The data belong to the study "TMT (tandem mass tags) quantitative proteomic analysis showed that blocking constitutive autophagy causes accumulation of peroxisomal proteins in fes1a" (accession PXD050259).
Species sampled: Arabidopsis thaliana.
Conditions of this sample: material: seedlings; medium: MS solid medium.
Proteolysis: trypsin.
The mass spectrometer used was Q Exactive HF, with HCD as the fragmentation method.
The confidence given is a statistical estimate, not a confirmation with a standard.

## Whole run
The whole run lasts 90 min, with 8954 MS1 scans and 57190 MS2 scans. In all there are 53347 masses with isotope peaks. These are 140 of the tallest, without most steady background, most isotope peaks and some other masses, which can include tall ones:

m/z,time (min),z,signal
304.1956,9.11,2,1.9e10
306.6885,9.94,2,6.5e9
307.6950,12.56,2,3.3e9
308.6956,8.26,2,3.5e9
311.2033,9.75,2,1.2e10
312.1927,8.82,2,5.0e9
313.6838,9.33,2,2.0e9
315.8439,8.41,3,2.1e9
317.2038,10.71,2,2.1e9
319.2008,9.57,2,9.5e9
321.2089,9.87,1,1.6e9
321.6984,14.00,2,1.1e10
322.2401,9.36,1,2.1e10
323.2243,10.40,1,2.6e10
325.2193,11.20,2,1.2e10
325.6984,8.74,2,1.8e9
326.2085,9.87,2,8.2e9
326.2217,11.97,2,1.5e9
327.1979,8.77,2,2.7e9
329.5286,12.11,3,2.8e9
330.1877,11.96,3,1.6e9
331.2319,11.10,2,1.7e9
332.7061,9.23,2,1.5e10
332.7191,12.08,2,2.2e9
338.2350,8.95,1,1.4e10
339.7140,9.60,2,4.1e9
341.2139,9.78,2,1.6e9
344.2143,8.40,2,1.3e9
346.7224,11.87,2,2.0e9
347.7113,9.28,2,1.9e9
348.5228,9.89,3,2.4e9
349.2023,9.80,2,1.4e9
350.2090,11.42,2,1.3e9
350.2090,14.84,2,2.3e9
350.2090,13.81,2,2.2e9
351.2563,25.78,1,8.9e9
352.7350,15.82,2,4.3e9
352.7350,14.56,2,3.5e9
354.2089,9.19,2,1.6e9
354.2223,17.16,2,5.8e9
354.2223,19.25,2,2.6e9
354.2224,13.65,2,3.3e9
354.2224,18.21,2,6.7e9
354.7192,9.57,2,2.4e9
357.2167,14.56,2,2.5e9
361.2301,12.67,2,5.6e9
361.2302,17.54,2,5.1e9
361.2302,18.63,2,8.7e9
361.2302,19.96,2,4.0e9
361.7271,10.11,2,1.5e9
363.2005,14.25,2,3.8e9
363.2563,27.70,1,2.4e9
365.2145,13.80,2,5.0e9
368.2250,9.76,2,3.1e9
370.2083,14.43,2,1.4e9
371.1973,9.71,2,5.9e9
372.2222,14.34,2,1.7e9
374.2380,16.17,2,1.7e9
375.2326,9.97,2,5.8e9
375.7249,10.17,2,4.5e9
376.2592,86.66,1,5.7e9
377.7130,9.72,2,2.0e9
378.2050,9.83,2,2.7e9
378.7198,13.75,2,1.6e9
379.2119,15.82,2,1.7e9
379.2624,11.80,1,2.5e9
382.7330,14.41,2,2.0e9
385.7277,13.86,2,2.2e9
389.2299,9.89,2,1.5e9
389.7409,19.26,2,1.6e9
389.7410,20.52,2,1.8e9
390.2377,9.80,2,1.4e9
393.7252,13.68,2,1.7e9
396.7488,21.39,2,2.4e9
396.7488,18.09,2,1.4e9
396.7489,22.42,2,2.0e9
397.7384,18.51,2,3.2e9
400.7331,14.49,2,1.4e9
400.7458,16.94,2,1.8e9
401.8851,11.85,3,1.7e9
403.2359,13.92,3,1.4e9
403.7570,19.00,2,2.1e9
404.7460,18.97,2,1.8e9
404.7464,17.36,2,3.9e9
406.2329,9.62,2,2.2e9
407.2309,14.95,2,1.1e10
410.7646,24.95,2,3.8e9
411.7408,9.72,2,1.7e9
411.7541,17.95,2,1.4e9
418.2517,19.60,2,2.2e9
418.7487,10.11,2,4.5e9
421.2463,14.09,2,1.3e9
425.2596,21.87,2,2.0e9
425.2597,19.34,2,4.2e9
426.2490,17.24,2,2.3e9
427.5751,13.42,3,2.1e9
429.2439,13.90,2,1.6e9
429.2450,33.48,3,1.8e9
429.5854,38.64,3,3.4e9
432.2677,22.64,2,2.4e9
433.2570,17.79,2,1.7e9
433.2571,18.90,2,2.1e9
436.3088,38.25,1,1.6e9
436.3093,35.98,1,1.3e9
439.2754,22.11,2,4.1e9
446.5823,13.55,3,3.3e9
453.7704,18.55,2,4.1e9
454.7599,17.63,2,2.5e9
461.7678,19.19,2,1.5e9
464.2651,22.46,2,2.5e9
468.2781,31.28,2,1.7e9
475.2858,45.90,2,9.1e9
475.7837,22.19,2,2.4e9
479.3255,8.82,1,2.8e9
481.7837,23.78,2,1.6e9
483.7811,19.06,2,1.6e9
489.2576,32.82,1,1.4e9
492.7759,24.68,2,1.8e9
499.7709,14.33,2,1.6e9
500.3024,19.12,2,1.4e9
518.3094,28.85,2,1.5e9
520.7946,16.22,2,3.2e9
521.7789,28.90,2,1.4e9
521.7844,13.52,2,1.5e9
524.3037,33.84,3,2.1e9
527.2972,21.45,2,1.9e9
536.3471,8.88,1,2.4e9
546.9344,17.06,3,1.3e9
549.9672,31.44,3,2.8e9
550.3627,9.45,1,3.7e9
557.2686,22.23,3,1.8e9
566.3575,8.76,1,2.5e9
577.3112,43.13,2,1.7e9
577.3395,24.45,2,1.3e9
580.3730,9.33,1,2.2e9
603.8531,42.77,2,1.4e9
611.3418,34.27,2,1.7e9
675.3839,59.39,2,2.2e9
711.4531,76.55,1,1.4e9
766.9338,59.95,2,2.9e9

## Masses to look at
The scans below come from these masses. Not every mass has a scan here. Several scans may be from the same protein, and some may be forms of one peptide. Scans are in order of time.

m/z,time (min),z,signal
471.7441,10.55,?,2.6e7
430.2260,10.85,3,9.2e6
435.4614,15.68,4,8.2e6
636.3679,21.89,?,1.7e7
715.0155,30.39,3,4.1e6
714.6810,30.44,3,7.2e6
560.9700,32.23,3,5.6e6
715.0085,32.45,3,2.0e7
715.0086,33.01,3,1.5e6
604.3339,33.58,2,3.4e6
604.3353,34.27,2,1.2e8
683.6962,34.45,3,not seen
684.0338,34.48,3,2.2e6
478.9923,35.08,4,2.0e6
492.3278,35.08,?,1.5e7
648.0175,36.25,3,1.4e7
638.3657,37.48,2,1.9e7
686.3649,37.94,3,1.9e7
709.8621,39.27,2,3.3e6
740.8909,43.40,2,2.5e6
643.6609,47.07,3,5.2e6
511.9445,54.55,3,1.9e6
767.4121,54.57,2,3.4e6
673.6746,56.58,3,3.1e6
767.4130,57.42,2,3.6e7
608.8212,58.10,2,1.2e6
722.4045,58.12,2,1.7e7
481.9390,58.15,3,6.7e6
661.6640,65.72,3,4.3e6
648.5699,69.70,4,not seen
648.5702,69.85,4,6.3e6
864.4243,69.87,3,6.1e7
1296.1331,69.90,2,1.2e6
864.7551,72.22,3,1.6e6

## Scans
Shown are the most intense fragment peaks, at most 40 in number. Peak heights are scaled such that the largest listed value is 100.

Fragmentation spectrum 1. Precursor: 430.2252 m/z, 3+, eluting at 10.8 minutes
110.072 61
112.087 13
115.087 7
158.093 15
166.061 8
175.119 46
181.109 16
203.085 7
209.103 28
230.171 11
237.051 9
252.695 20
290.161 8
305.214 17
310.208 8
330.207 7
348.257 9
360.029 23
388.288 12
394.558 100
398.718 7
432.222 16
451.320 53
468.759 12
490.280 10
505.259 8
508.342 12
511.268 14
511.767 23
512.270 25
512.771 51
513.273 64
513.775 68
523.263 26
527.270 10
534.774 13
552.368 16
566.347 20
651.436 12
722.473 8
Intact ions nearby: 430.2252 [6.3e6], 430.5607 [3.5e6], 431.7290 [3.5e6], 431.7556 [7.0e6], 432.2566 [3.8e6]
Assignment: none found

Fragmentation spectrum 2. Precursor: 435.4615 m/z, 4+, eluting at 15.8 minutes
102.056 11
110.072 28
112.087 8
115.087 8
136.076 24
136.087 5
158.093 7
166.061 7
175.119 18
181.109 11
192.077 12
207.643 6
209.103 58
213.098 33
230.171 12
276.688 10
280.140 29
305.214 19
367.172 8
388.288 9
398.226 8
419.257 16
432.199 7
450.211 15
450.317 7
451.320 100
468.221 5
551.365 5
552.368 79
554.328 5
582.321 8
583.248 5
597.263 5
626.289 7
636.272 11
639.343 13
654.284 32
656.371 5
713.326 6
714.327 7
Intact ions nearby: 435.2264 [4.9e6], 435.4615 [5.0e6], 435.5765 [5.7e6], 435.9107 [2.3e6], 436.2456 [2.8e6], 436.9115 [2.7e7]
Assignment: [TMTpro]-HNNTSYENYHR
Match confidence: 0.60
Runners-up: none
Source protein: Pyruvate decarboxylase 2 (PDC2, Q9FFT4), if the peptide is right
Peak labels:
102.056 11 imm E
110.072 28 imm H
112.087 8 imm R-17
115.087 8 ?
136.076 24 imm Y
136.087 5 ?
158.093 7 y_1-17
166.061 7 ?
175.119 18 y_1
181.109 11 ?
192.077 12 ?
207.643 6 ?
209.103 58 ?
213.098 33 ?
230.171 12 ?
276.688 10 ?
280.140 29 ?
305.214 19 intact tag
367.172 8 ?
388.288 9 ?
398.226 8 ?
419.257 16 ?
432.199 7 y_6-18^2+
450.211 15 ?
450.317 7 ?
451.320 100 ?
468.221 5 ?
551.365 5 ?
552.368 79 ?
554.328 5 ?
582.321 8 ?
583.248 5 y_9-18^2+
597.263 5 ?
626.289 7 ?
636.272 11 ?
639.343 13 ?
654.284 32 ?
656.371 5 ?
713.326 6 ?
714.327 7 b_9^2+

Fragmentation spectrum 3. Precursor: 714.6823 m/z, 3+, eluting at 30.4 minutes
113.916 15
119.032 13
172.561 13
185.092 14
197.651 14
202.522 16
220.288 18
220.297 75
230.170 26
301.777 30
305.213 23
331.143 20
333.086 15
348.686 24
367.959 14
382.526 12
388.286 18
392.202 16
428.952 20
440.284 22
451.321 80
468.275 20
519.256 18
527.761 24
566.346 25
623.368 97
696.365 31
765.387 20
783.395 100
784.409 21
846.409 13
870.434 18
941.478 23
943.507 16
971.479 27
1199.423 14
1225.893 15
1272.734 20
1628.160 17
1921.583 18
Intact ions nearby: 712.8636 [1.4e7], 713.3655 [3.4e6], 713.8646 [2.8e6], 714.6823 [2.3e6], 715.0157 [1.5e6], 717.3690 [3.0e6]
Assignment: [TMTpro]-YNGGSSTTESAC[Carbamidomethyl]GDK[TMTpro]
Match confidence: 0.99
Runners-up: none
Source protein: EP1-like glycoprotein 3 (At1g78850, Q9ZVA4)
Peak labels:
113.916 15 ?
119.032 13 ?
172.561 13 ?
185.092 14 ?
197.651 14 ?
202.522 16 ?
220.288 18 ?
220.297 75 ?
230.170 26 ?
301.777 30 ?
305.213 23 intact tag
331.143 20 ?
333.086 15 internal C[Carbamidomethyl]GD
348.686 24 ?
367.959 14 ?
382.526 12 ?
388.286 18 ?
392.202 16 y_4^2+
428.952 20 ?
440.284 22 a_1
451.321 80 y_1
468.275 20 b_1
519.256 18 ?
527.761 24 ?
566.346 25 y_2
623.368 97 y_3
696.365 31 b_4
765.387 20 b_5-18
783.395 100 b_5
784.409 21 ?
846.409 13 ?
870.434 18 b_6
941.478 23 y_6
943.507 16 ?
971.479 27 b_7
1199.423 14 ?
1225.893 15 ?
1272.734 20 ?
1628.160 17 ?
1921.583 18 ?

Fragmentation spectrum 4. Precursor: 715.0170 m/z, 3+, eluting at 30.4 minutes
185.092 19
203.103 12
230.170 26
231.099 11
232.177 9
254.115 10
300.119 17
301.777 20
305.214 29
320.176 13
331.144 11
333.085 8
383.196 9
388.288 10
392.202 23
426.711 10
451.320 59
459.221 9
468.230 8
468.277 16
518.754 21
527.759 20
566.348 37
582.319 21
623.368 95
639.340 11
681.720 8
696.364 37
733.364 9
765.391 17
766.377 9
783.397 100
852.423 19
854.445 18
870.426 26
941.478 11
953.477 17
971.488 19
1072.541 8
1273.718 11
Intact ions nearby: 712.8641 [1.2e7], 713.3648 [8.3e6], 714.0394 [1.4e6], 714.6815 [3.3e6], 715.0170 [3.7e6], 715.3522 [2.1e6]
Assignment: [TMTpro]-YNGGSSTTESAC[Carbamidomethyl]GDK[TMTpro] selected as M+1
Match confidence: 0.99
Runners-up: none
Source protein: EP1-like glycoprotein 3 (At1g78850, Q9ZVA4)
Peak labels:
185.092 19 internal TT-18
203.103 12 internal TT
230.170 26 ?
231.099 11 internal TE
232.177 9 ?
254.115 10 ?
300.119 17 ?
301.777 20 ?
305.214 29 intact tag
320.176 13 ?
331.144 11 ?
333.085 8 internal C[Carbamidomethyl]GD
383.196 9 y_4-18^2+
388.288 10 ?
392.202 23 y_4^2+
426.711 10 ?
451.320 59 y_1
459.221 9 ?
468.230 8 ?
468.277 16 b_1
518.754 21 ?
527.759 20 ?
566.348 37 y_2
582.319 21 b_2
623.368 95 y_3
639.340 11 b_3
681.720 8 ?
696.364 37 b_4
733.364 9 ?
765.391 17 b_5-18
766.377 9 b_5-17
783.397 100 b_5
852.423 19 b_6-18
854.445 18 y_5
870.426 26 b_6
941.478 11 y_6
953.477 17 b_7-18
971.488 19 b_7
1072.541 8 b_8
1273.718 11 ?

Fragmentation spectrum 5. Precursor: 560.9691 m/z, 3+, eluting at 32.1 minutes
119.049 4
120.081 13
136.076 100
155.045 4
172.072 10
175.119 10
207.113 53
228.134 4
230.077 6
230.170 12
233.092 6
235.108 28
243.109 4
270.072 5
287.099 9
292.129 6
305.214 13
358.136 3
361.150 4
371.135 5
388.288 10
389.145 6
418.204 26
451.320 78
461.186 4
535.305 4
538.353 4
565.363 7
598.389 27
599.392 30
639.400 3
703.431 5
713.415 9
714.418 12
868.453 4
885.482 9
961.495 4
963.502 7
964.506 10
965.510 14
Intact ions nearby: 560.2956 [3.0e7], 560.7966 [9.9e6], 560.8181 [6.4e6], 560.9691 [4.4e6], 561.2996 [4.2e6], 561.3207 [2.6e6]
Assignment: [TMTpro]-TEEQSYTSK[TMTpro]
Match confidence: 0.95
Runners-up: none
Source protein: Clathrin interactor EPSIN 1 (EPSIN1, Q8VY07)
Peak labels:
119.049 4 ?
120.081 13 ?
136.076 100 imm Y
155.045 4 ?
172.072 10 ?
175.119 10 ?
207.113 53 ?
228.134 4 ?
230.077 6 ?
230.170 12 ?
233.092 6 ?
235.108 28 ?
243.109 4 ?
270.072 5 ?
287.099 9 ?
292.129 6 ?
305.214 13 intact tag
358.136 3 ?
361.150 4 ?
371.135 5 ?
388.288 10 ?
389.145 6 ?
418.204 26 ?
451.320 78 y_1
461.186 4 ?
535.305 4 b_2
538.353 4 y_2
565.363 7 ?
598.389 27 ?
599.392 30 ?
639.400 3 y_3
703.431 5 ?
713.415 9 ?
714.418 12 ?
868.453 4 ?
885.482 9 ?
961.495 4 ?
963.502 7 ?
964.506 10 ?
965.510 14 ?

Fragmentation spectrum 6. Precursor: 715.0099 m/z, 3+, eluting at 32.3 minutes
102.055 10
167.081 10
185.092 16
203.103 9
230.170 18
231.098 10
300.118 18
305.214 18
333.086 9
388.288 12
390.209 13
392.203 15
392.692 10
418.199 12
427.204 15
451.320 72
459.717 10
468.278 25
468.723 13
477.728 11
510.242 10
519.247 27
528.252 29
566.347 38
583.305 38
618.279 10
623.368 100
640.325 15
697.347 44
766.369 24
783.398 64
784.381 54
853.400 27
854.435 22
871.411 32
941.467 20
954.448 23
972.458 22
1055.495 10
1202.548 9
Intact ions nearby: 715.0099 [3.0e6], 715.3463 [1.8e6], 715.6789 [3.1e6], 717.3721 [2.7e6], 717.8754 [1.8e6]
Relative to scan 3, the neutral mass is about 0.98 Da heavier. The peaks in common include scan 3's b_1, y_1, y_2, y_3, y_4^2+ and y_6. Shifted by that mass: that scan's b_4 to 697.347, b_5 to 784.381, b_6 to 871.411, b_7 to 972.458.
Assignment: [TMTpro]-YN[Deamidated]GGSSTTESAC[Carbamidomethyl]GDK[TMTpro]
Match confidence: 0.99
Runners-up: none
Source protein: EP1-like glycoprotein 3 (At1g78850, Q9ZVA4)
Peak labels:
102.055 10 imm E
167.081 10 ?
185.092 16 internal TT-18
203.103 9 internal TT
230.170 18 ?
231.098 10 internal TE
300.118 18 ?
305.214 18 intact tag
333.086 9 internal C[Carbamidomethyl]GD
388.288 12 ?
390.209 13 ?
392.203 15 y_4^2+
392.692 10 ?
418.199 12 ?
427.204 15 ?
451.320 72 y_1
459.717 10 ?
468.278 25 b_1
468.723 13 ?
477.728 11 ?
510.242 10 ?
519.247 27 ?
528.252 29 ?
566.347 38 y_2
583.305 38 b_2
618.279 10 ?
623.368 100 y_3
640.325 15 b_3
697.347 44 b_4
766.369 24 b_5-18
783.398 64 y_4
784.381 54 b_5
853.400 27 b_6-18
854.435 22 y_5
871.411 32 b_6
941.467 20 y_6
954.448 23 b_7-18
972.458 22 b_7
1055.495 10 b_8-18
1202.548 9 b_9

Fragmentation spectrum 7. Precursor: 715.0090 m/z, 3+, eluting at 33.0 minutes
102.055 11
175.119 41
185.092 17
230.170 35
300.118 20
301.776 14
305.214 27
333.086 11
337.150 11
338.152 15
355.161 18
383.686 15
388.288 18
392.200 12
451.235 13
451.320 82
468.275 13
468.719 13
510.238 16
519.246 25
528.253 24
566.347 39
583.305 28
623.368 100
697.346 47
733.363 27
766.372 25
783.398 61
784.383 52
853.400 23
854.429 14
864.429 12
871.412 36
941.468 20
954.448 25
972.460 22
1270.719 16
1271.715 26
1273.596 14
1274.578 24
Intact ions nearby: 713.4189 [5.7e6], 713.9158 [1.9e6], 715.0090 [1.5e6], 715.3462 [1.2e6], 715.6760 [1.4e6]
The same precursor as scan 6. Shared peaks include scan 6's b_7, y_1, y_2, y_3, y_4, y_4^2+, y_5 and y_6.
Assignment: [TMTpro]-YN[Deamidated]GGSSTTESAC[Carbamidomethyl]GDK[TMTpro]
Match confidence: 0.99
Runners-up: none
Source protein: EP1-like glycoprotein 3 (At1g78850, Q9ZVA4)
Peak labels:
102.055 11 imm E
175.119 41 ?
185.092 17 ?
230.170 35 ?
300.118 20 ?
301.776 14 ?
305.214 27 intact tag
333.086 11 internal C[Carbamidomethyl]GD
337.150 11 ?
338.152 15 ?
355.161 18 ?
383.686 15 y_4-17^2+
388.288 18 ?
392.200 12 y_4^2+
451.235 13 ?
451.320 82 y_1
468.275 13 b_1
468.719 13 ?
510.238 16 ?
519.246 25 ?
528.253 24 ?
566.347 39 y_2
583.305 28 b_2
623.368 100 y_3
697.346 47 b_4
733.363 27 ?
766.372 25 b_5-18
783.398 61 y_4
784.383 52 b_5
853.400 23 b_6-18
854.429 14 y_5
864.429 12 ?
871.412 36 b_6
941.468 20 y_6
954.448 25 b_7-18
972.460 22 b_7
1270.719 16 ?
1271.715 26 ?
1273.596 14 ?
1274.578 24 ?

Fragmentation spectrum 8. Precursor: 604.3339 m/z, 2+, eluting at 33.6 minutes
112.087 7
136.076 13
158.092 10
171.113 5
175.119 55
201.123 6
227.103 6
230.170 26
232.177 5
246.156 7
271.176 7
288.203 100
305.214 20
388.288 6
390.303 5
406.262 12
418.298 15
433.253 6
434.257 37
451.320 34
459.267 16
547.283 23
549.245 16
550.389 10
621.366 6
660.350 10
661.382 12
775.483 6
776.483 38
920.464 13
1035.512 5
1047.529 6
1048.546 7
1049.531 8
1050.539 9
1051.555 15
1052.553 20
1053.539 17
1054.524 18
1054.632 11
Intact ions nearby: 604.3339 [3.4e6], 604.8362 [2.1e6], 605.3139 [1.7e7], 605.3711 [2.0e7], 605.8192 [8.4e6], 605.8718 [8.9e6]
Assignment: [TMTpro]-LESDGNIR
Match confidence: 0.60
Runners-up: [TMTpro]-LESDGNLR (0.35)
Leucine and isoleucine cannot be told apart here.
Source protein: EP1-like glycoprotein 3 (At1g78850, Q9ZVA4) (or a close relative)
Peak labels for the leading candidate:
112.087 7 imm R-17
136.076 13 ?
158.092 10 y_1-17
171.113 5 ?
175.119 55 y_1
201.123 6 ?
227.103 6 ?
230.170 26 ?
232.177 5 ?
246.156 7 ?
271.176 7 y_2-17
288.203 100 y_2
305.214 20 intact tag
388.288 6 ?
390.303 5 a_1
406.262 12 ?
418.298 15 b_1
433.253 6 ?
434.257 37 ?
451.320 34 ?
459.267 16 y_4
547.283 23 ?
549.245 16 ?
550.389 10 ?
621.366 6 ?
660.350 10 ?
661.382 12 ?
775.483 6 ?
776.483 38 ?
920.464 13 b_6
1035.512 5 ?
1047.529 6 ?
1048.546 7 ?
1049.531 8 ?
1050.539 9 ?
1051.555 15 ?
1052.553 20 ?
1053.539 17 ?
1054.524 18 ?
1054.632 11 ?

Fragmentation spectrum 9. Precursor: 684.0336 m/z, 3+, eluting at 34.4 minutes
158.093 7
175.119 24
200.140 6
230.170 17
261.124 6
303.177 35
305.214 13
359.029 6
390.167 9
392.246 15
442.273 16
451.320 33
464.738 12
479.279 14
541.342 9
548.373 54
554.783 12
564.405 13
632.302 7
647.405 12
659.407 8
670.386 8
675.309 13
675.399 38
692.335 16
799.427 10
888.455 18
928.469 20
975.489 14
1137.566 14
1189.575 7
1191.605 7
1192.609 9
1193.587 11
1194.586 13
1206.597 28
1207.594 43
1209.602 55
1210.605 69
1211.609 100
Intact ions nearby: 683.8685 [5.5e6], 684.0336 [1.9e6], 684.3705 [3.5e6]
Assignment: [TMTpro]-HVEEEPTM[Oxidation]VEPK[TMTpro] selected as M+1
Match confidence: 0.99
Runners-up: none
Source protein: NEDD8-activating enzyme E1 regulatory subunit AXR1 (AXR1, P42744)
Peak labels:
158.093 7 ?
175.119 24 ?
200.140 6 ?
230.170 17 ?
261.124 6 ?
303.177 35 ?
305.214 13 intact tag
359.029 6 ?
390.167 9 ?
392.246 15 ?
442.273 16 b_1
451.320 33 y_1
464.738 12 b_5^2+
479.279 14 ?
541.342 9 b_2
548.373 54 y_2
554.783 12 b_7-18^2+
564.405 13 ?
632.302 7 ?
647.405 12 ?
659.407 8 y_3-18
670.386 8 b_3
675.309 13 ?
675.399 38 ?
692.335 16 ?
799.427 10 b_4
888.455 18 ?
928.469 20 b_5
975.489 14 ?
1137.566 14 ?
1189.575 7 ?
1191.605 7 ?
1192.609 9 ?
1193.587 11 ?
1194.586 13 ?
1206.597 28 ?
1207.594 43 ?
1209.602 55 b_8-64
1210.605 69 b_8-64 M+1
1211.609 100 b_8-64 M+2

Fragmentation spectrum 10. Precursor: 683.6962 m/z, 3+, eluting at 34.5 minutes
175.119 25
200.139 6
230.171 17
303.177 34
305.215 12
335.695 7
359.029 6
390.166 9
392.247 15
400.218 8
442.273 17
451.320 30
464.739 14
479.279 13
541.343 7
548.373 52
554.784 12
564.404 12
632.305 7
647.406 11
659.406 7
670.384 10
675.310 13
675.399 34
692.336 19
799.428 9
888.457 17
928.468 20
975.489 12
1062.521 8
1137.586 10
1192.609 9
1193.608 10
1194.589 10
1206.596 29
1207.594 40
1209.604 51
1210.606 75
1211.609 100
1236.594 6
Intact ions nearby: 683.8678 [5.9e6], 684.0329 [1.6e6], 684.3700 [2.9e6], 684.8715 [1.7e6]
Assignment: [TMTpro]-HVEEEPTM[Oxidation]VEPK[TMTpro]
Match confidence: 0.99
Runners-up: none
Source protein: NEDD8-activating enzyme E1 regulatory subunit AXR1 (AXR1, P42744)
Peak labels:
175.119 25 ?
200.139 6 ?
230.171 17 ?
303.177 34 ?
305.215 12 intact tag
335.695 7 b_3^2+
359.029 6 ?
390.166 9 ?
392.247 15 ?
400.218 8 b_4^2+
442.273 17 b_1
451.320 30 y_1
464.739 14 b_5^2+
479.279 13 ?
541.343 7 b_2
548.373 52 y_2
554.784 12 b_7-18^2+
564.404 12 ?
632.305 7 ?
647.406 11 ?
659.406 7 y_3-18
670.384 10 b_3
675.310 13 ?
675.399 34 ?
692.336 19 ?
799.428 9 b_4
888.457 17 ?
928.468 20 b_5
975.489 12 ?
1062.521 8 ?
1137.586 10 ?
1192.609 9 ?
1193.608 10 ?
1194.589 10 ?
1206.596 29 ?
1207.594 40 ?
1209.604 51 b_8-64
1210.606 75 b_8-64 M+1
1211.609 100 b_8-64 M+2
1236.594 6 ?

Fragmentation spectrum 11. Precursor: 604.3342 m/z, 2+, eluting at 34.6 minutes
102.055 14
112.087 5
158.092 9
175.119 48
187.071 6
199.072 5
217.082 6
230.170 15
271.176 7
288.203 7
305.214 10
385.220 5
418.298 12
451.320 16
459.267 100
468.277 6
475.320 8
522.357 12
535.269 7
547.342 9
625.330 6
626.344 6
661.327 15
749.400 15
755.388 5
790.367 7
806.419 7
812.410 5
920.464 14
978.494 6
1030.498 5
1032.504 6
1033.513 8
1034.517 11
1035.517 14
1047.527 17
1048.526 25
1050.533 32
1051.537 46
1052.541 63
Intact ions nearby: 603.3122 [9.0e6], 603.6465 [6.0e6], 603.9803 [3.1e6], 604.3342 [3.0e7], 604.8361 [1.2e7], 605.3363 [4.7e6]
Assignment: [TMTpro]-LESDGNIR
Match confidence: 0.65
Runners-up: [TMTpro]-LESDGNLR (0.35)
Leucine and isoleucine cannot be told apart here.
Source protein: EP1-like glycoprotein 3 (At1g78850, Q9ZVA4) (or a close relative)
Peak labels for the leading candidate:
102.055 14 imm E
112.087 5 imm R-17
158.092 9 y_1-17
175.119 48 y_1
187.071 6 ?
199.072 5 internal ES-18
217.082 6 internal ES
230.170 15 ?
271.176 7 y_2-17
288.203 7 y_2
305.214 10 intact tag
385.220 5 y_3-17
418.298 12 b_1
451.320 16 ?
459.267 100 y_4
468.277 6 ?
475.320 8 ?
522.357 12 ?
535.269 7 ?
547.342 9 b_2
625.330 6 ?
626.344 6 ?
661.327 15 y_6
749.400 15 b_4
755.388 5 ?
790.367 7 y_7
806.419 7 b_5
812.410 5 ?
920.464 14 b_6
978.494 6 ?
1030.498 5 ?
1032.504 6 ?
1033.513 8 ?
1034.517 11 ?
1035.517 14 ?
1047.527 17 ?
1048.526 25 ?
1050.533 32 ?
1051.537 46 ?
1052.541 63 ?

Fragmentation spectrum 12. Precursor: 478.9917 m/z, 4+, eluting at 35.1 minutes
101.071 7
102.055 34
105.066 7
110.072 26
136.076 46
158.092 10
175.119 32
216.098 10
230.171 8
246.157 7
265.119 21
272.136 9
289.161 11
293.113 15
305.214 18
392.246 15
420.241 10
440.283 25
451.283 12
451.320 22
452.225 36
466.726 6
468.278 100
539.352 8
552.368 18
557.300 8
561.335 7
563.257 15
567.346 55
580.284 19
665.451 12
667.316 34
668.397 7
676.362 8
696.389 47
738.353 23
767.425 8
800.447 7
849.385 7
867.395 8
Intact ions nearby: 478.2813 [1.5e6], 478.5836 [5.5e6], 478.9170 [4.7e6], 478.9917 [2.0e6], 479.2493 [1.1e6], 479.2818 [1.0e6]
Assignment: [TMTpro]-DHPYDPAHDSVLSR
Match confidence: 0.90
Runners-up: none
Source protein: V-type proton ATPase subunit F (VHA-F, Q9ZQX4)
Peak labels:
101.071 7 ?
102.055 34 ?
105.066 7 ?
110.072 26 imm H
136.076 46 imm Y
158.092 10 y_1-17
175.119 32 y_1
216.098 10 ?
230.171 8 ?
246.157 7 ?
265.119 21 ?
272.136 9 ?
289.161 11 ?
293.113 15 ?
305.214 18 intact tag
392.246 15 a_1
420.241 10 b_1
440.283 25 ?
451.283 12 ?
451.320 22 ?
452.225 36 ?
466.726 6 b_5^2+
468.278 100 ?
539.352 8 ?
552.368 18 ?
557.300 8 b_2
561.335 7 y_5
563.257 15 ?
567.346 55 ?
580.284 19 b_13^3+
665.451 12 ?
667.316 34 ?
668.397 7 ?
676.362 8 y_6
696.389 47 ?
738.353 23 y_13-18^2+
767.425 8 ?
800.447 7 ?
849.385 7 ?
867.395 8 ?
Probable co-eluting peptide: [TMTpro]-YVEASQYNR, charge 3, m/z 478.58; its peaks: y_2 at 289.161; y_3 at 452.225; b_2 at 567.346; y_5 at 667.316; b_3 at 696.389; b_4 at 767.425; y_7 at 867.395

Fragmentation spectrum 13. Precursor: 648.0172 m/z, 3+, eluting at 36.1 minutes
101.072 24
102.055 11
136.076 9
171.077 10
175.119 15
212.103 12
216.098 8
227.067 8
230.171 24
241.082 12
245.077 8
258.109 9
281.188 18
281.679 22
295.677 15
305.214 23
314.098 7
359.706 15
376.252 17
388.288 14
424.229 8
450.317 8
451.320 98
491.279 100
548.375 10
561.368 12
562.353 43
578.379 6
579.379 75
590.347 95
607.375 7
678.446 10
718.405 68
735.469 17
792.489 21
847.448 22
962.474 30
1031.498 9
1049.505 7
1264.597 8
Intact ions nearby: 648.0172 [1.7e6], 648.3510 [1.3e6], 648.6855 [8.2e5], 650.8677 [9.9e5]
Assignment: [TMTpro]-ADVQEDSTGGVQK[TMTpro]
Match confidence: 0.99
Runners-up: none
Source protein: Protein FREE1 (FREE1, Q9ASS2)
Peak labels:
101.072 24 imm Q
102.055 11 imm E
136.076 9 ?
171.077 10 ?
175.119 15 ?
212.103 12 ?
216.098 8 internal TGG
227.067 8 internal ED-18
230.171 24 ?
241.082 12 ?
245.077 8 internal ED
258.109 9 internal QE
281.188 18 ?
281.679 22 y_2-17^2+
295.677 15 ?
305.214 23 intact tag
314.098 7 ?
359.706 15 ?
376.252 17 b_1
388.288 14 ?
424.229 8 ?
450.317 8 ?
451.320 98 y_1
491.279 100 b_2
548.375 10 ?
561.368 12 y_2-18
562.353 43 a_3
578.379 6 ?
579.379 75 y_2
590.347 95 b_3
607.375 7 ?
678.446 10 y_3
718.405 68 b_4
735.469 17 y_4
792.489 21 y_5
847.448 22 b_5
962.474 30 b_6
1031.498 9 b_7-18
1049.505 7 b_7
1264.597 8 b_10

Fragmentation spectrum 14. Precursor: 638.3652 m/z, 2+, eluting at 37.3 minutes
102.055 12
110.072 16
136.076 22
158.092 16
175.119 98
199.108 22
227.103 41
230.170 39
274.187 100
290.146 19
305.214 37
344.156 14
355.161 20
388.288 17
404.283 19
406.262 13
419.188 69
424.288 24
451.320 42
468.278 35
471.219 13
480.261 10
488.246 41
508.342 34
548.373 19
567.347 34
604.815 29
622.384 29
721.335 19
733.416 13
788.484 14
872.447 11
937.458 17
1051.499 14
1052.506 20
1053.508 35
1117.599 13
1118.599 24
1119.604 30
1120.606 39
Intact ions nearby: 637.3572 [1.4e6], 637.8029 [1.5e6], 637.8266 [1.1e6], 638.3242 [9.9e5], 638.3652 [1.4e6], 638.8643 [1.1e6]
Assignment: [TMTpro]-VVGVEPSER
Match confidence: 0.90
Runners-up: none
Source protein: S-sulfo-L-cysteine synthase (O-acetyl-L-serine-dependent), chloroplastic (CS26, O22682)
Peak labels:
102.055 12 imm E
110.072 16 ?
136.076 22 ?
158.092 16 y_1-17
175.119 98 y_1
199.108 22 ?
227.103 41 ?
230.170 39 ?
274.187 100 ?
290.146 19 ?
305.214 37 intact tag
344.156 14 ?
355.161 20 ?
388.288 17 ?
404.283 19 b_1
406.262 13 ?
419.188 69 ?
424.288 24 ?
451.320 42 ?
468.278 35 ?
471.219 13 y_4-17
480.261 10 ?
488.246 41 y_4
508.342 34 ?
548.373 19 ?
567.347 34 ?
604.815 29 ?
622.384 29 ?
721.335 19 ?
733.416 13 ?
788.484 14 b_5
872.447 11 y_8
937.458 17 ?
1051.499 14 ?
1052.506 20 ?
1053.508 35 ?
1117.599 13 ?
1118.599 24 ?
1119.604 30 ?
1120.606 39 ?

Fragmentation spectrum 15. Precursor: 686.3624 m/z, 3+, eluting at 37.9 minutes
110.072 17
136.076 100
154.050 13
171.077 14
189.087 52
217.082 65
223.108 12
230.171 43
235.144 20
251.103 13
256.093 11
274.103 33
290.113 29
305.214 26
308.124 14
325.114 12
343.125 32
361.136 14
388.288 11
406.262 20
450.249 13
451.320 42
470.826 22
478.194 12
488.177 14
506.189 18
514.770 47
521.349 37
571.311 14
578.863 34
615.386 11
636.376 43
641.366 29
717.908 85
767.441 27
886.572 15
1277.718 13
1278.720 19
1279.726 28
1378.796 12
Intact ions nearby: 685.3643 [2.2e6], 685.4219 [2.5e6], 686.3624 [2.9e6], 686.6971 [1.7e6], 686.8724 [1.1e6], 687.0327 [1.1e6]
Assignment: SEGSYVYDDTGK[TMTpro]K[TMTpro]
Match confidence: 0.99
Runners-up: none
Source protein: Gamma-aminobutyrate transaminase POP2, mitochondrial (POP2, Q94CE5)
Peak labels:
110.072 17 ?
136.076 100 imm Y
154.050 13 ?
171.077 14 ?
189.087 52 a_2
217.082 65 b_2
223.108 12 internal SY-28
230.171 43 ?
235.144 20 ?
251.103 13 internal SY
256.093 11 b_3-18
274.103 33 b_3
290.113 29 internal GSY-18
305.214 26 intact tag
308.124 14 internal GSY
325.114 12 ?
343.125 32 b_4-18
361.136 14 b_4
388.288 11 ?
406.262 20 ?
450.249 13 ?
451.320 42 y_1
470.826 22 y_3^2+
478.194 12 ?
488.177 14 ?
506.189 18 b_5-18
514.770 47 ?
521.349 37 y_4^2+
571.311 14 ?
578.863 34 y_5^2+
615.386 11 ?
636.376 43 y_6^2+
641.366 29 ?
717.908 85 y_7^2+
767.441 27 y_8^2+
886.572 15 ?
1277.718 13 ?
1278.720 19 ?
1279.726 28 ?
1378.796 12 ?

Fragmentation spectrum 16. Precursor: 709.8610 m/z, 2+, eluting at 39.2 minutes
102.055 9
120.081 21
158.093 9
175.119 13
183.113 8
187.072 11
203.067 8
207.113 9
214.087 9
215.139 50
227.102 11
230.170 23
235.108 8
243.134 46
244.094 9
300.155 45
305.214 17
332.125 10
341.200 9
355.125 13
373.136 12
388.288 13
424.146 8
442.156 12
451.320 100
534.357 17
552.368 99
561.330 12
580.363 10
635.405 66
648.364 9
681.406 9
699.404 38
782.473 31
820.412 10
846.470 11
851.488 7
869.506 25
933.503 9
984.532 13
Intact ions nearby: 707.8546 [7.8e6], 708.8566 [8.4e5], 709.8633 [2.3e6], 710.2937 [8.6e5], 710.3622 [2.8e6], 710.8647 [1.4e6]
Assignment: IEGADSFM[Oxidation]TK[TMTpro]
Match confidence: 0.99
Runners-up: none
Source protein: EP1-like glycoprotein 3 (At1g78850, Q9ZVA4) (or a close relative)
Peak labels:
102.055 9 imm E
120.081 21 imm F
158.093 9 ?
175.119 13 ?
183.113 8 ?
187.072 11 internal EG
203.067 8 internal DS
207.113 9 internal SF-28
214.087 9 ?
215.139 50 a_2
227.102 11 ?
230.170 23 ?
235.108 8 internal SF
243.134 46 b_2
244.094 9 internal GAD
300.155 45 b_3
305.214 17 intact tag
332.125 10 ?
341.200 9 ?
355.125 13 ?
373.136 12 internal EGAD
388.288 13 ?
424.146 8 ?
442.156 12 ?
451.320 100 y_1
534.357 17 y_2-18
552.368 99 y_2
561.330 12 ?
580.363 10 ?
635.405 66 y_3-64
648.364 9 ?
681.406 9 ?
699.404 38 y_3
782.473 31 y_4-64
820.412 10 ?
846.470 11 y_4
851.488 7 ?
869.506 25 y_5-64
933.503 9 y_5
984.532 13 y_6-64

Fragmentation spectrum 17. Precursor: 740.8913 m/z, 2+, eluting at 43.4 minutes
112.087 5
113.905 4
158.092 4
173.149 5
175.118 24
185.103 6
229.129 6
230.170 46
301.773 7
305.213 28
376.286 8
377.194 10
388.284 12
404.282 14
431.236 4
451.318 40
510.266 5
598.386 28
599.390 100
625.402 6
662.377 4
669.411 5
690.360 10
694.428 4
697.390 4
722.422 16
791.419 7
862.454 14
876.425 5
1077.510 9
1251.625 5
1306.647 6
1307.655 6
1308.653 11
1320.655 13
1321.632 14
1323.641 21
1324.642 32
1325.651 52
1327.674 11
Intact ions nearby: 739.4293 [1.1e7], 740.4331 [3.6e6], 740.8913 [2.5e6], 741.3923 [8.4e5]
Assignment: [TMTpro]-VSNGEAIEMAR
Match confidence: 0.99
Runners-up: none
Source protein: S-sulfo-L-cysteine synthase (O-acetyl-L-serine-dependent), chloroplastic (CS26, O22682)
Peak labels:
112.087 5 imm R-17
113.905 4 ?
158.092 4 y_1-17
173.149 5 ?
175.118 24 y_1
185.103 6 ?
229.129 6 y_2-17
230.170 46 ?
301.773 7 ?
305.213 28 intact tag
376.286 8 a_1
377.194 10 y_3
388.284 12 ?
404.282 14 b_1
431.236 4 ?
451.318 40 ?
510.266 5 ?
598.386 28 ?
599.390 100 ?
625.402 6 ?
662.377 4 b_4
669.411 5 ?
690.360 10 y_6
694.428 4 ?
697.390 4 ?
722.422 16 ?
791.419 7 b_5
862.454 14 b_6
876.425 5 y_8
1077.510 9 y_10
1251.625 5 ?
1306.647 6 b_10
1307.655 6 b_10 M+1
1308.653 11 ?
1320.655 13 ?
1321.632 14 ?
1323.641 21 ?
1324.642 32 ?
1325.651 52 ?
1327.674 11 ?

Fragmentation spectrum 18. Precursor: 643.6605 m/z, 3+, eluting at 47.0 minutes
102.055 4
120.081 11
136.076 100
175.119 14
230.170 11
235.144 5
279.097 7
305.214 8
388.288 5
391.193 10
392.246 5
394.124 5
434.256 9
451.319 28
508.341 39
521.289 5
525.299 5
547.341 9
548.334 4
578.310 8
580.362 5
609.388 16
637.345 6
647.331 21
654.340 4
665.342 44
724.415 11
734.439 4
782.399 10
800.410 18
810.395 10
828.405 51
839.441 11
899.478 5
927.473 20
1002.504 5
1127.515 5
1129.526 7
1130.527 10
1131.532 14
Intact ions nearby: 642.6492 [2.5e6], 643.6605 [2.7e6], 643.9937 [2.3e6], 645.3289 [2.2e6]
Assignment: [TMTpro]-SEGSYVYDDTGK[TMTpro]
Match confidence: 0.99
Runners-up: none
Source protein: Gamma-aminobutyrate transaminase POP2, mitochondrial (POP2, Q94CE5)
Peak labels:
102.055 4 imm E
120.081 11 ?
136.076 100 imm Y
175.119 14 ?
230.170 11 ?
235.144 5 ?
279.097 7 internal YD
305.214 8 intact tag
388.288 5 ?
391.193 10 ?
392.246 5 b_1
394.124 5 internal YDD
434.256 9 ?
451.319 28 y_1
508.341 39 y_2
521.289 5 b_2
525.299 5 ?
547.341 9 ?
548.334 4 ?
578.310 8 b_3
580.362 5 ?
609.388 16 y_3
637.345 6 a_4
647.331 21 b_4-18
654.340 4 ?
665.342 44 b_4
724.415 11 y_4
734.439 4 ?
782.399 10 ?
800.410 18 a_5
810.395 10 b_5-18
828.405 51 b_5
839.441 11 y_5
899.478 5 a_6
927.473 20 b_6
1002.504 5 y_6
1127.515 5 ?
1129.526 7 ?
1130.527 10 ?
1131.532 14 ?

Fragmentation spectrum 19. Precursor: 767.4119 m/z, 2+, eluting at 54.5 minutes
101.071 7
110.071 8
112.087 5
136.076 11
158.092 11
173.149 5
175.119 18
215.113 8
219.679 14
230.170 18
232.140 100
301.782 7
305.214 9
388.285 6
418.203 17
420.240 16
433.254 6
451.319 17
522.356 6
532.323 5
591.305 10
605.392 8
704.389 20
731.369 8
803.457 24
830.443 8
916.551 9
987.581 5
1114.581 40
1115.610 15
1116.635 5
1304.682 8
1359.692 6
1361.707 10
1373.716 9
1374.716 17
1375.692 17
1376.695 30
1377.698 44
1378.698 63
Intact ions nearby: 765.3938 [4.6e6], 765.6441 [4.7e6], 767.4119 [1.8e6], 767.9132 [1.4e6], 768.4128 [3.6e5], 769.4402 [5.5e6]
Assignment: [TMTpro]-DGNLVLAEADGR
Match confidence: 0.99
Runners-up: none
Source protein: EP1-like glycoprotein 3 (At1g78850, Q9ZVA4) (or a close relative)
Peak labels:
101.071 7 ?
110.071 8 ?
112.087 5 imm R-17
136.076 11 ?
158.092 11 y_1-17
173.149 5 ?
175.119 18 y_1
215.113 8 y_2-17
219.679 14 ?
230.170 18 ?
232.140 100 y_2
301.782 7 ?
305.214 9 intact tag
388.285 6 ?
418.203 17 y_4
420.240 16 b_1
433.254 6 ?
451.319 17 ?
522.356 6 ?
532.323 5 ?
591.305 10 b_3
605.392 8 ?
704.389 20 b_4
731.369 8 y_7
803.457 24 b_5
830.443 8 y_8
916.551 9 b_6
987.581 5 b_7
1114.581 40 y_11
1115.610 15 ?
1116.635 5 b_8
1304.682 8 ?
1359.692 6 b_11
1361.707 10 ?
1373.716 9 ?
1374.716 17 ?
1375.692 17 ?
1376.695 30 ?
1377.698 44 ?
1378.698 63 ?

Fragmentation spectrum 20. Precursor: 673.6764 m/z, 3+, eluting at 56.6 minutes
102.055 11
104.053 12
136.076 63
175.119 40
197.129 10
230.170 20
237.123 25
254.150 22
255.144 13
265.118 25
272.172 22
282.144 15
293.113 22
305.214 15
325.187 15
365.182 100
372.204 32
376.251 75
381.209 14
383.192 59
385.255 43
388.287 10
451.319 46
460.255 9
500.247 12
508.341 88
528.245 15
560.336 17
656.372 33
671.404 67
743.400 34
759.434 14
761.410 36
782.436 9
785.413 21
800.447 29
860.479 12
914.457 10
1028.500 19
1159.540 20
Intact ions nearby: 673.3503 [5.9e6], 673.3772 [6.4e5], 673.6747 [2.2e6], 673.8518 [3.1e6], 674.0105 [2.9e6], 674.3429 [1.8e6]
Assignment: [TMTpro]-APSNSVMNEEGVDLPR
Match confidence: 0.99
Runners-up: none
Source protein: Probable inactive receptor kinase At1g48480 (RKL1, Q9LP77)
Peak labels:
102.055 11 imm E
104.053 12 imm M
136.076 63 ?
175.119 40 y_1
197.129 10 ?
230.170 20 ?
237.123 25 ?
254.150 22 ?
255.144 13 y_2-17
265.118 25 ?
272.172 22 y_2
282.144 15 ?
293.113 22 ?
305.214 15 intact tag
325.187 15 ?
365.182 100 ?
372.204 32 ?
376.251 75 b_1
381.209 14 ?
383.192 59 ?
385.255 43 y_3
388.287 10 ?
451.319 46 ?
460.255 9 ?
500.247 12 ?
508.341 88 ?
528.245 15 ?
560.336 17 b_3
656.372 33 y_6
671.404 67 ?
743.400 34 b_5-18
759.434 14 ?
761.410 36 b_5
782.436 9 ?
785.413 21 y_7
800.447 29 ?
860.479 12 b_6
914.457 10 y_8
1028.500 19 y_9
1159.540 20 y_10

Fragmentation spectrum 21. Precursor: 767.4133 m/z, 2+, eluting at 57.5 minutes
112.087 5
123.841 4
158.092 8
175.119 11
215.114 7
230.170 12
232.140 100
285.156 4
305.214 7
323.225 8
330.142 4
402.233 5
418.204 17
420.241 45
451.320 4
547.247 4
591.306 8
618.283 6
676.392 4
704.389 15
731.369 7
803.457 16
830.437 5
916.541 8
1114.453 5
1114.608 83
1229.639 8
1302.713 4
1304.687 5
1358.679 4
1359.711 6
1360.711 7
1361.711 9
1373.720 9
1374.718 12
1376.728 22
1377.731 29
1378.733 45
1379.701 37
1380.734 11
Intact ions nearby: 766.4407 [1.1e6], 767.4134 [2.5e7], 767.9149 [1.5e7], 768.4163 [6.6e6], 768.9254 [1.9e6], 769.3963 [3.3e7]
The same precursor as scan 19, but 3 min later. Shared peaks include that scan's b_5, b_6, b_11, y_1, y_2, y_4, y_7 and y_8.
Assignment: [TMTpro]-DGNLVLAEADGR
Match confidence: 0.99
Runners-up: none
Source protein: EP1-like glycoprotein 3 (At1g78850, Q9ZVA4) (or a close relative)
Peak labels:
112.087 5 imm R-17
123.841 4 ?
158.092 8 y_1-17
175.119 11 y_1
215.114 7 y_2-17
230.170 12 ?
232.140 100 y_2
285.156 4 internal GNL
305.214 7 intact tag
323.225 8 ?
330.142 4 y_3-17
402.233 5 ?
418.204 17 y_4
420.241 45 b_1
451.320 4 ?
547.247 4 y_5
591.306 8 b_3
618.283 6 y_6
676.392 4 a_4
704.389 15 b_4
731.369 7 y_7
803.457 16 b_5
830.437 5 y_8
916.541 8 b_6
1114.453 5 ?
1114.608 83 ?
1229.639 8 ?
1302.713 4 ?
1304.687 5 ?
1358.679 4 ?
1359.711 6 b_11
1360.711 7 b_11 M+1
1361.711 9 b_11 M+2
1373.720 9 ?
1374.718 12 ?
1376.728 22 ?
1377.731 29 ?
1378.733 45 ?
1379.701 37 ?
1380.734 11 ?

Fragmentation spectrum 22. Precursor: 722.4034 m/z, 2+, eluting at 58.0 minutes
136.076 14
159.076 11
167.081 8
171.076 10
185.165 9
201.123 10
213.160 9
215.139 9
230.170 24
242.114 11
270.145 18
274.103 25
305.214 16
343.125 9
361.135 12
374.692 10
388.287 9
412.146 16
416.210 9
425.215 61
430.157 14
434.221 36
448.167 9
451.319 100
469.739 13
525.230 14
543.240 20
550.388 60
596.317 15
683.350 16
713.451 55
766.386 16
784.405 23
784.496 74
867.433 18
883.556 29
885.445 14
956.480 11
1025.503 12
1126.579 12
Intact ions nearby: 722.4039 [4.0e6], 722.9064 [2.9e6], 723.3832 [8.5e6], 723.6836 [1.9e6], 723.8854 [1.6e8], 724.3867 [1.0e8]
Assignment: TGDSSLVAYVK[TMTpro]
Match confidence: 0.99
Runners-up: none
Source protein: EP1-like glycoprotein 3 (At1g78850, Q9ZVA4)
Peak labels:
136.076 14 imm Y
159.076 11 b_2
167.081 8 ?
171.076 10 ?
185.165 9 internal LV-28
201.123 10 internal SL
213.160 9 internal LV
215.139 9 ?
230.170 24 ?
242.114 11 ?
270.145 18 ?
274.103 25 b_3
305.214 16 intact tag
343.125 9 b_4-18
361.135 12 b_4
374.692 10 ?
388.287 9 ?
412.146 16 ?
416.210 9 ?
425.215 61 ?
430.157 14 b_5-18
434.221 36 ?
448.167 9 b_5
451.319 100 y_1
469.739 13 ?
525.230 14 ?
543.240 20 b_6-18
550.388 60 y_2
596.317 15 ?
683.350 16 ?
713.451 55 y_3
766.386 16 ?
784.405 23 ?
784.496 74 y_4
867.433 18 ?
883.556 29 y_5
885.445 14 ?
956.480 11 ?
1025.503 12 ?
1126.579 12 ?

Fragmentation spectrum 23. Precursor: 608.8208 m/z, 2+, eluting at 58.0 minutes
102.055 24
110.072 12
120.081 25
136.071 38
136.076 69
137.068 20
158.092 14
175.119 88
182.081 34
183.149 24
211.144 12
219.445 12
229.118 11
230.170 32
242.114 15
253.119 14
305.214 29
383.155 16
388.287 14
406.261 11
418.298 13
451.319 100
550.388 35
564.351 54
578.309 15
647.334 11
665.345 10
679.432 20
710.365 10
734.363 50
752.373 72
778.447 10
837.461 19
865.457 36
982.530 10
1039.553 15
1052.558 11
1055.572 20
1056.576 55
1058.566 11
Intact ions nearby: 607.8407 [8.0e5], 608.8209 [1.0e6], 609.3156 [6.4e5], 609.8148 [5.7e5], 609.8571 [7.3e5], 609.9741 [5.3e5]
Assignment: [TMTpro]-TGDSSLVAY
Match confidence: 0.99
Runners-up: none
Source protein: EP1-like glycoprotein 3 (At1g78850, Q9ZVA4)
Peak labels:
102.055 24 ?
110.072 12 ?
120.081 25 ?
136.071 38 ?
136.076 69 imm Y
137.068 20 ?
158.092 14 ?
175.119 88 ?
182.081 34 y_1
183.149 24 ?
211.144 12 ?
219.445 12 ?
229.118 11 ?
230.170 32 ?
242.114 15 ?
253.119 14 y_2
305.214 29 intact tag
383.155 16 ?
388.287 14 ?
406.261 11 b_1
418.298 13 ?
451.319 100 ?
550.388 35 ?
564.351 54 ?
578.309 15 b_3
647.334 11 b_4-18
665.345 10 b_4
679.432 20 ?
710.365 10 ?
734.363 50 b_5-18
752.373 72 b_5
778.447 10 ?
837.461 19 a_6
865.457 36 b_6
982.530 10 ?
1039.553 15 ?
1052.558 11 ?
1055.572 20 ?
1056.576 55 ?
1058.566 11 ?

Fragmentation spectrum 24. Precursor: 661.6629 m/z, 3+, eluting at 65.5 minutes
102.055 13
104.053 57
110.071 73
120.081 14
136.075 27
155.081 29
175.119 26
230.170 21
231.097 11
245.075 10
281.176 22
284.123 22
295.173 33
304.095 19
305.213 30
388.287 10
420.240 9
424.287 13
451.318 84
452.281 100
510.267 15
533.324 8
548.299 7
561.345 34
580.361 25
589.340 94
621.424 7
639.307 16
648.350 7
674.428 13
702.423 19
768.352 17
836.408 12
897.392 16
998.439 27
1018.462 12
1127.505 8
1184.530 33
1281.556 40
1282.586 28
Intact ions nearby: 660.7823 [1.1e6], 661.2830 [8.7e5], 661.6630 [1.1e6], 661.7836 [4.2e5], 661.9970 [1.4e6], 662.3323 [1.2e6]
Assignment: [TMTpro]-FHLPGETEEEFSTR
Match confidence: 0.99
Runners-up: none
Source protein: Gamma-aminobutyrate transaminase POP2, mitochondrial (POP2, Q94CE5)
Peak labels:
102.055 13 imm E
104.053 57 ?
110.071 73 imm H
120.081 14 imm F
136.075 27 ?
155.081 29 internal PG
175.119 26 y_1
230.170 21 ?
231.097 11 internal ET
245.075 10 ?
281.176 22 ?
284.123 22 internal PGE
295.173 33 b_2^2+
304.095 19 ?
305.213 30 intact tag
388.287 10 ?
420.240 9 ?
424.287 13 a_1
451.318 84 ?
452.281 100 b_1
510.267 15 y_4
533.324 8 ?
548.299 7 ?
561.345 34 a_2
580.361 25 ?
589.340 94 b_2
621.424 7 ?
639.307 16 y_5
648.350 7 ?
674.428 13 a_3
702.423 19 b_3
768.352 17 y_6
836.408 12 ?
897.392 16 y_7
998.439 27 y_8
1018.462 12 ?
1127.505 8 ?
1184.530 33 ?
1281.556 40 y_11
1282.586 28 ?

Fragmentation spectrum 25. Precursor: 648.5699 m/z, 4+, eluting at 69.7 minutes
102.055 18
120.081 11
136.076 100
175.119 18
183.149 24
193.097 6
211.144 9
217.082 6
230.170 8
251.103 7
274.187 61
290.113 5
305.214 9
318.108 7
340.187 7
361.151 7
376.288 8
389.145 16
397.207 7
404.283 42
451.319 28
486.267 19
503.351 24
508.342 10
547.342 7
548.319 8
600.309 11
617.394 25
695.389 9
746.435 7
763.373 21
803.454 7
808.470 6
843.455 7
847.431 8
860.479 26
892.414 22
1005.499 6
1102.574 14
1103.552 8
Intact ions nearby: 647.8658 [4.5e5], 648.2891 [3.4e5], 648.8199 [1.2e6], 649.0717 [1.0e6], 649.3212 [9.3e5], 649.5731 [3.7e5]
Assignment: [TMTpro]-VVNEGGYTDYSPIEYNPDVR
Match confidence: 0.99
Runners-up: none
Source protein: EP1-like glycoprotein 3 (At1g78850, Q9ZVA4) (or a close relative)
Peak labels:
102.055 18 imm E
120.081 11 ?
136.076 100 imm Y
175.119 18 y_1
183.149 24 internal PI-28
193.097 6 ?
211.144 9 internal PI
217.082 6 internal TD
230.170 8 ?
251.103 7 internal YS
274.187 61 y_2
290.113 5 ?
305.214 9 intact tag
318.108 7 ?
340.187 7 internal PIE
361.151 7 ?
376.288 8 a_1
389.145 16 ?
397.207 7 ?
404.283 42 b_1
451.319 28 ?
486.267 19 y_4
503.351 24 b_2
508.342 10 ?
547.342 7 ?
548.319 8 ?
600.309 11 y_5
617.394 25 b_3
695.389 9 ?
746.435 7 b_4
763.373 21 y_6
803.454 7 b_5
808.470 6 ?
843.455 7 b_6-17
847.431 8 ?
860.479 26 b_6
892.414 22 y_7
1005.499 6 y_8
1102.574 14 ?
1103.552 8 ?

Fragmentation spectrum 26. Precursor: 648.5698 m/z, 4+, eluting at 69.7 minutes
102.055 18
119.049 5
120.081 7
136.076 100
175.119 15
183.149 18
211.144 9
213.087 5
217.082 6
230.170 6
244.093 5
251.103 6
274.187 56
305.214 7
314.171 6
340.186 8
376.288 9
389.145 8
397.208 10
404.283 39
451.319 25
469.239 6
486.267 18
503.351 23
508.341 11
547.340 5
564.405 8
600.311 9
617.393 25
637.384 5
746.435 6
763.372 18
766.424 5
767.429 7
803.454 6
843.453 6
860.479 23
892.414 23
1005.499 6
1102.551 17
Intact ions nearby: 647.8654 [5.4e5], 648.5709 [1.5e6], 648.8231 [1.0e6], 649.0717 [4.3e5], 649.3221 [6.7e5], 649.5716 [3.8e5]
The same precursor as scan 25 and at about the same time. The peaks in common include scan 25's b_6, y_1, y_2, y_4, y_5, y_6, y_7 and y_8.
Assignment: [TMTpro]-VVNEGGYTDYSPIEYNPDVR
Match confidence: 0.99
Runners-up: none
Source protein: EP1-like glycoprotein 3 (At1g78850, Q9ZVA4) (or a close relative)
Peak labels:
102.055 18 imm E
119.049 5 ?
120.081 7 ?
136.076 100 imm Y
175.119 15 y_1
183.149 18 internal PI-28
211.144 9 internal PI
213.087 5 internal PD
217.082 6 internal TD
230.170 6 ?
244.093 5 internal NE
251.103 6 internal YS
274.187 56 y_2
305.214 7 intact tag
314.171 6 ?
340.186 8 internal PIE
376.288 9 a_1
389.145 8 ?
397.208 10 ?
404.283 39 b_1
451.319 25 ?
469.239 6 y_4-17
486.267 18 y_4
503.351 23 b_2
508.341 11 ?
547.340 5 ?
564.405 8 ?
600.311 9 y_5
617.393 25 b_3
637.384 5 ?
746.435 6 b_4
763.372 18 y_6
766.424 5 ?
767.429 7 ?
803.454 6 b_5
843.453 6 b_6-17
860.479 23 b_6
892.414 23 y_7
1005.499 6 y_8
1102.551 17 y_9

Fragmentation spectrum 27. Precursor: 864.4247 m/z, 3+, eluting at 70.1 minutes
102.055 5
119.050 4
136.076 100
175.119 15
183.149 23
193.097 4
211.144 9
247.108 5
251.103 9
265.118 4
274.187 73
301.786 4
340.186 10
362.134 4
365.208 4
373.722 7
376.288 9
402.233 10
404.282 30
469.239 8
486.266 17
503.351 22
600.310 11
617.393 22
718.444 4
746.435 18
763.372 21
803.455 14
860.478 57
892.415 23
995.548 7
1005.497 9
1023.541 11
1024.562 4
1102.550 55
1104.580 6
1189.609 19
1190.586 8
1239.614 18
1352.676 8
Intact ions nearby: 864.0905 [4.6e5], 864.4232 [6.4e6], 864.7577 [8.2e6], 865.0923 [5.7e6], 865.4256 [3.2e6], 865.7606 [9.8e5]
Same neutral mass as scan 25, in a different charge state and at about the same time. Shared peaks include that scan's b_6, y_1, y_2, y_4, y_5, y_6, y_7 and y_8.
Assignment: [TMTpro]-VVNEGGYTDYSPIEYNPDVR
Match confidence: 0.99
Runners-up: none
Source protein: EP1-like glycoprotein 3 (At1g78850, Q9ZVA4) (or a close relative)
Peak labels:
102.055 5 imm E
119.050 4 ?
136.076 100 imm Y
175.119 15 y_1
183.149 23 internal PI-28
193.097 4 ?
211.144 9 internal PI
247.108 5 internal YT-18
251.103 9 internal YS
265.118 4 internal YT
274.187 73 y_2
301.786 4 ?
340.186 10 internal PIE
362.134 4 ?
365.208 4 ?
373.722 7 ?
376.288 9 a_1
402.233 10 ?
404.282 30 b_1
469.239 8 y_4-17
486.266 17 y_4
503.351 22 b_2
600.310 11 y_5
617.393 22 b_3
718.444 4 a_4
746.435 18 b_4
763.372 21 y_6
803.455 14 b_5
860.478 57 b_6
892.415 23 y_7
995.548 7 a_7
1005.497 9 y_8
1023.541 11 b_7
1024.562 4 ?
1102.550 55 y_9
1104.580 6 ?
1189.609 19 ?
1190.586 8 ?
1239.614 18 b_9
1352.676 8 ?

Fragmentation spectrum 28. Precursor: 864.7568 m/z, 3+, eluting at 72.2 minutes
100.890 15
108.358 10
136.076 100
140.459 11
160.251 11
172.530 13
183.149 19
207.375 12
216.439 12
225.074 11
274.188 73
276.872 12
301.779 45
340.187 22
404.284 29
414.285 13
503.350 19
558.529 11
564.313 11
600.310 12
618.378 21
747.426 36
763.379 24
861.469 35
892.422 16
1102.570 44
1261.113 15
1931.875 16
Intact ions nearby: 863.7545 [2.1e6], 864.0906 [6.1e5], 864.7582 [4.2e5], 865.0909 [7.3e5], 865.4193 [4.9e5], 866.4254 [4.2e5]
Compared with scan 27, this peptide measures about 1.00 Da heavier. The peaks in common include that scan's b_1, b_2, y_2, y_5, y_6, y_7 and y_9. Moved by the same mass: scan 27's b_3 to 618.378, b_4 to 747.426, b_6 to 861.469.
Assignment: [TMTpro]-VVN[Deamidated]EGGYTDYSPIEYNPDVR
Match confidence: 0.99
Runners-up: none
Source protein: EP1-like glycoprotein 3 (At1g78850, Q9ZVA4) (or a close relative)
Peak labels:
100.890 15 ?
108.358 10 ?
136.076 100 imm Y
140.459 11 ?
160.251 11 ?
172.530 13 ?
183.149 19 ?
207.375 12 ?
216.439 12 ?
225.074 11 ?
274.188 73 y_2
276.872 12 ?
301.779 45 ?
340.187 22 internal PIE
404.284 29 b_1
414.285 13 ?
503.350 19 b_2
558.529 11 ?
564.313 11 ?
600.310 12 y_5
618.378 21 b_3
747.426 36 b_4
763.379 24 y_6
861.469 35 b_6
892.422 16 y_7
1102.570 44 y_9
1261.113 15 ?
1931.875 16 ?

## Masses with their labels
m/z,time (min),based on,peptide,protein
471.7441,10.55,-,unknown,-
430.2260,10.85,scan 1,unknown,-
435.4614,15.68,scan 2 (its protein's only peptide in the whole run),[TMTpro]-HNNTSYENYHR (uncertain),"PDC2, if the peptide is right (rests on one peptide)"
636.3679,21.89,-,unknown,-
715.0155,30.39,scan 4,[TMTpro]-YNGGSSTTESAC[Carbamidomethyl]GDK[TMTpro] selected as M+1,At1g78850
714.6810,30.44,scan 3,[TMTpro]-YNGGSSTTESAC[Carbamidomethyl]GDK[TMTpro],At1g78850
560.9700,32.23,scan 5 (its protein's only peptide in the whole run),[TMTpro]-TEEQSYTSK[TMTpro],EPSIN1 (rests on one peptide)
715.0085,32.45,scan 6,[TMTpro]-YN[Deamidated]GGSSTTESAC[Carbamidomethyl]GDK[TMTpro],At1g78850
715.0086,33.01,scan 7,[TMTpro]-YN[Deamidated]GGSSTTESAC[Carbamidomethyl]GDK[TMTpro],At1g78850
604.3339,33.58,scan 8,[TMTpro]-LESDGNIR (I or L uncertain),At1g78850 (or a close relative)
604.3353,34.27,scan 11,[TMTpro]-LESDGNIR (I or L uncertain),At1g78850 (or a close relative)
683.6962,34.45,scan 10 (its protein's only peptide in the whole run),[TMTpro]-HVEEEPTM[Oxidation]VEPK[TMTpro],AXR1 (rests on one peptide)
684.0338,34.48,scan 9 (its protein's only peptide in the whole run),[TMTpro]-HVEEEPTM[Oxidation]VEPK[TMTpro] selected as M+1,AXR1 (rests on one peptide)
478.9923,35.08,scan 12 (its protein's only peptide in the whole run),[TMTpro]-DHPYDPAHDSVLSR,VHA-F (rests on one peptide)
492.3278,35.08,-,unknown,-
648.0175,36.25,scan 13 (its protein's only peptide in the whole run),[TMTpro]-ADVQEDSTGGVQK[TMTpro],FREE1 (rests on one peptide)
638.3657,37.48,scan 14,[TMTpro]-VVGVEPSER,CS26
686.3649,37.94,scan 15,SEGSYVYDDTGK[TMTpro]K[TMTpro],POP2
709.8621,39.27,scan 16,IEGADSFM[Oxidation]TK[TMTpro],At1g78850 (or a close relative)
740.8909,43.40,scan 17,[TMTpro]-VSNGEAIEMAR,CS26
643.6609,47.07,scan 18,[TMTpro]-SEGSYVYDDTGK[TMTpro],POP2
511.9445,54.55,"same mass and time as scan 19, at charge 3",[TMTpro]-DGNLVLAEADGR,At1g78850 (or a close relative)
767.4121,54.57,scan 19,[TMTpro]-DGNLVLAEADGR,At1g78850 (or a close relative)
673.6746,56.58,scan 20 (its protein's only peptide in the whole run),[TMTpro]-APSNSVMNEEGVDLPR,RKL1 (rests on one peptide)
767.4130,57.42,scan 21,[TMTpro]-DGNLVLAEADGR,At1g78850 (or a close relative)
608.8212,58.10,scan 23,[TMTpro]-TGDSSLVAY,At1g78850
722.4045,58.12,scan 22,TGDSSLVAYVK[TMTpro],At1g78850
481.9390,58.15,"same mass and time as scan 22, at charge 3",TGDSSLVAYVK[TMTpro],At1g78850
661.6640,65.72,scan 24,[TMTpro]-FHLPGETEEEFSTR,POP2
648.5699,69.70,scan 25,[TMTpro]-VVNEGGYTDYSPIEYNPDVR,At1g78850 (or a close relative)
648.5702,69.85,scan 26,[TMTpro]-VVNEGGYTDYSPIEYNPDVR,At1g78850 (or a close relative)
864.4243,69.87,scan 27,[TMTpro]-VVNEGGYTDYSPIEYNPDVR,At1g78850 (or a close relative)
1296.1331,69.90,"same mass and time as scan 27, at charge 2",[TMTpro]-VVNEGGYTDYSPIEYNPDVR,At1g78850 (or a close relative)
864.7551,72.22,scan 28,[TMTpro]-VVN[Deamidated]EGGYTDYSPIEYNPDVR,At1g78850 (or a close relative)

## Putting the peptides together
- Scans 3, 4, 6, 7, 8, 11, 16, 19, 21, 22, 23, 25, 26, 27 and 28: 7 peptides of EP1-like glycoprotein 3 (At1g78850, Q9ZVA4). These scans cover residues 32-51, 110-121, 277-284, 366-390 and 421-431 of its 441 residues. 4 of the peptides could also come from a close relative.
- Scans 14 and 17: 2 peptides of S-sulfo-L-cysteine synthase (O-acetyl-L-serine-dependent), chloroplastic (CS26, O22682). These scans cover residues 296-304 and 330-340 of its 404 residues.
- Scans 15, 18 and 24: 3 peptides of Gamma-aminobutyrate transaminase POP2, mitochondrial (POP2, Q94CE5). These scans cover residues 76-88 and 229-242 of its 504 residues.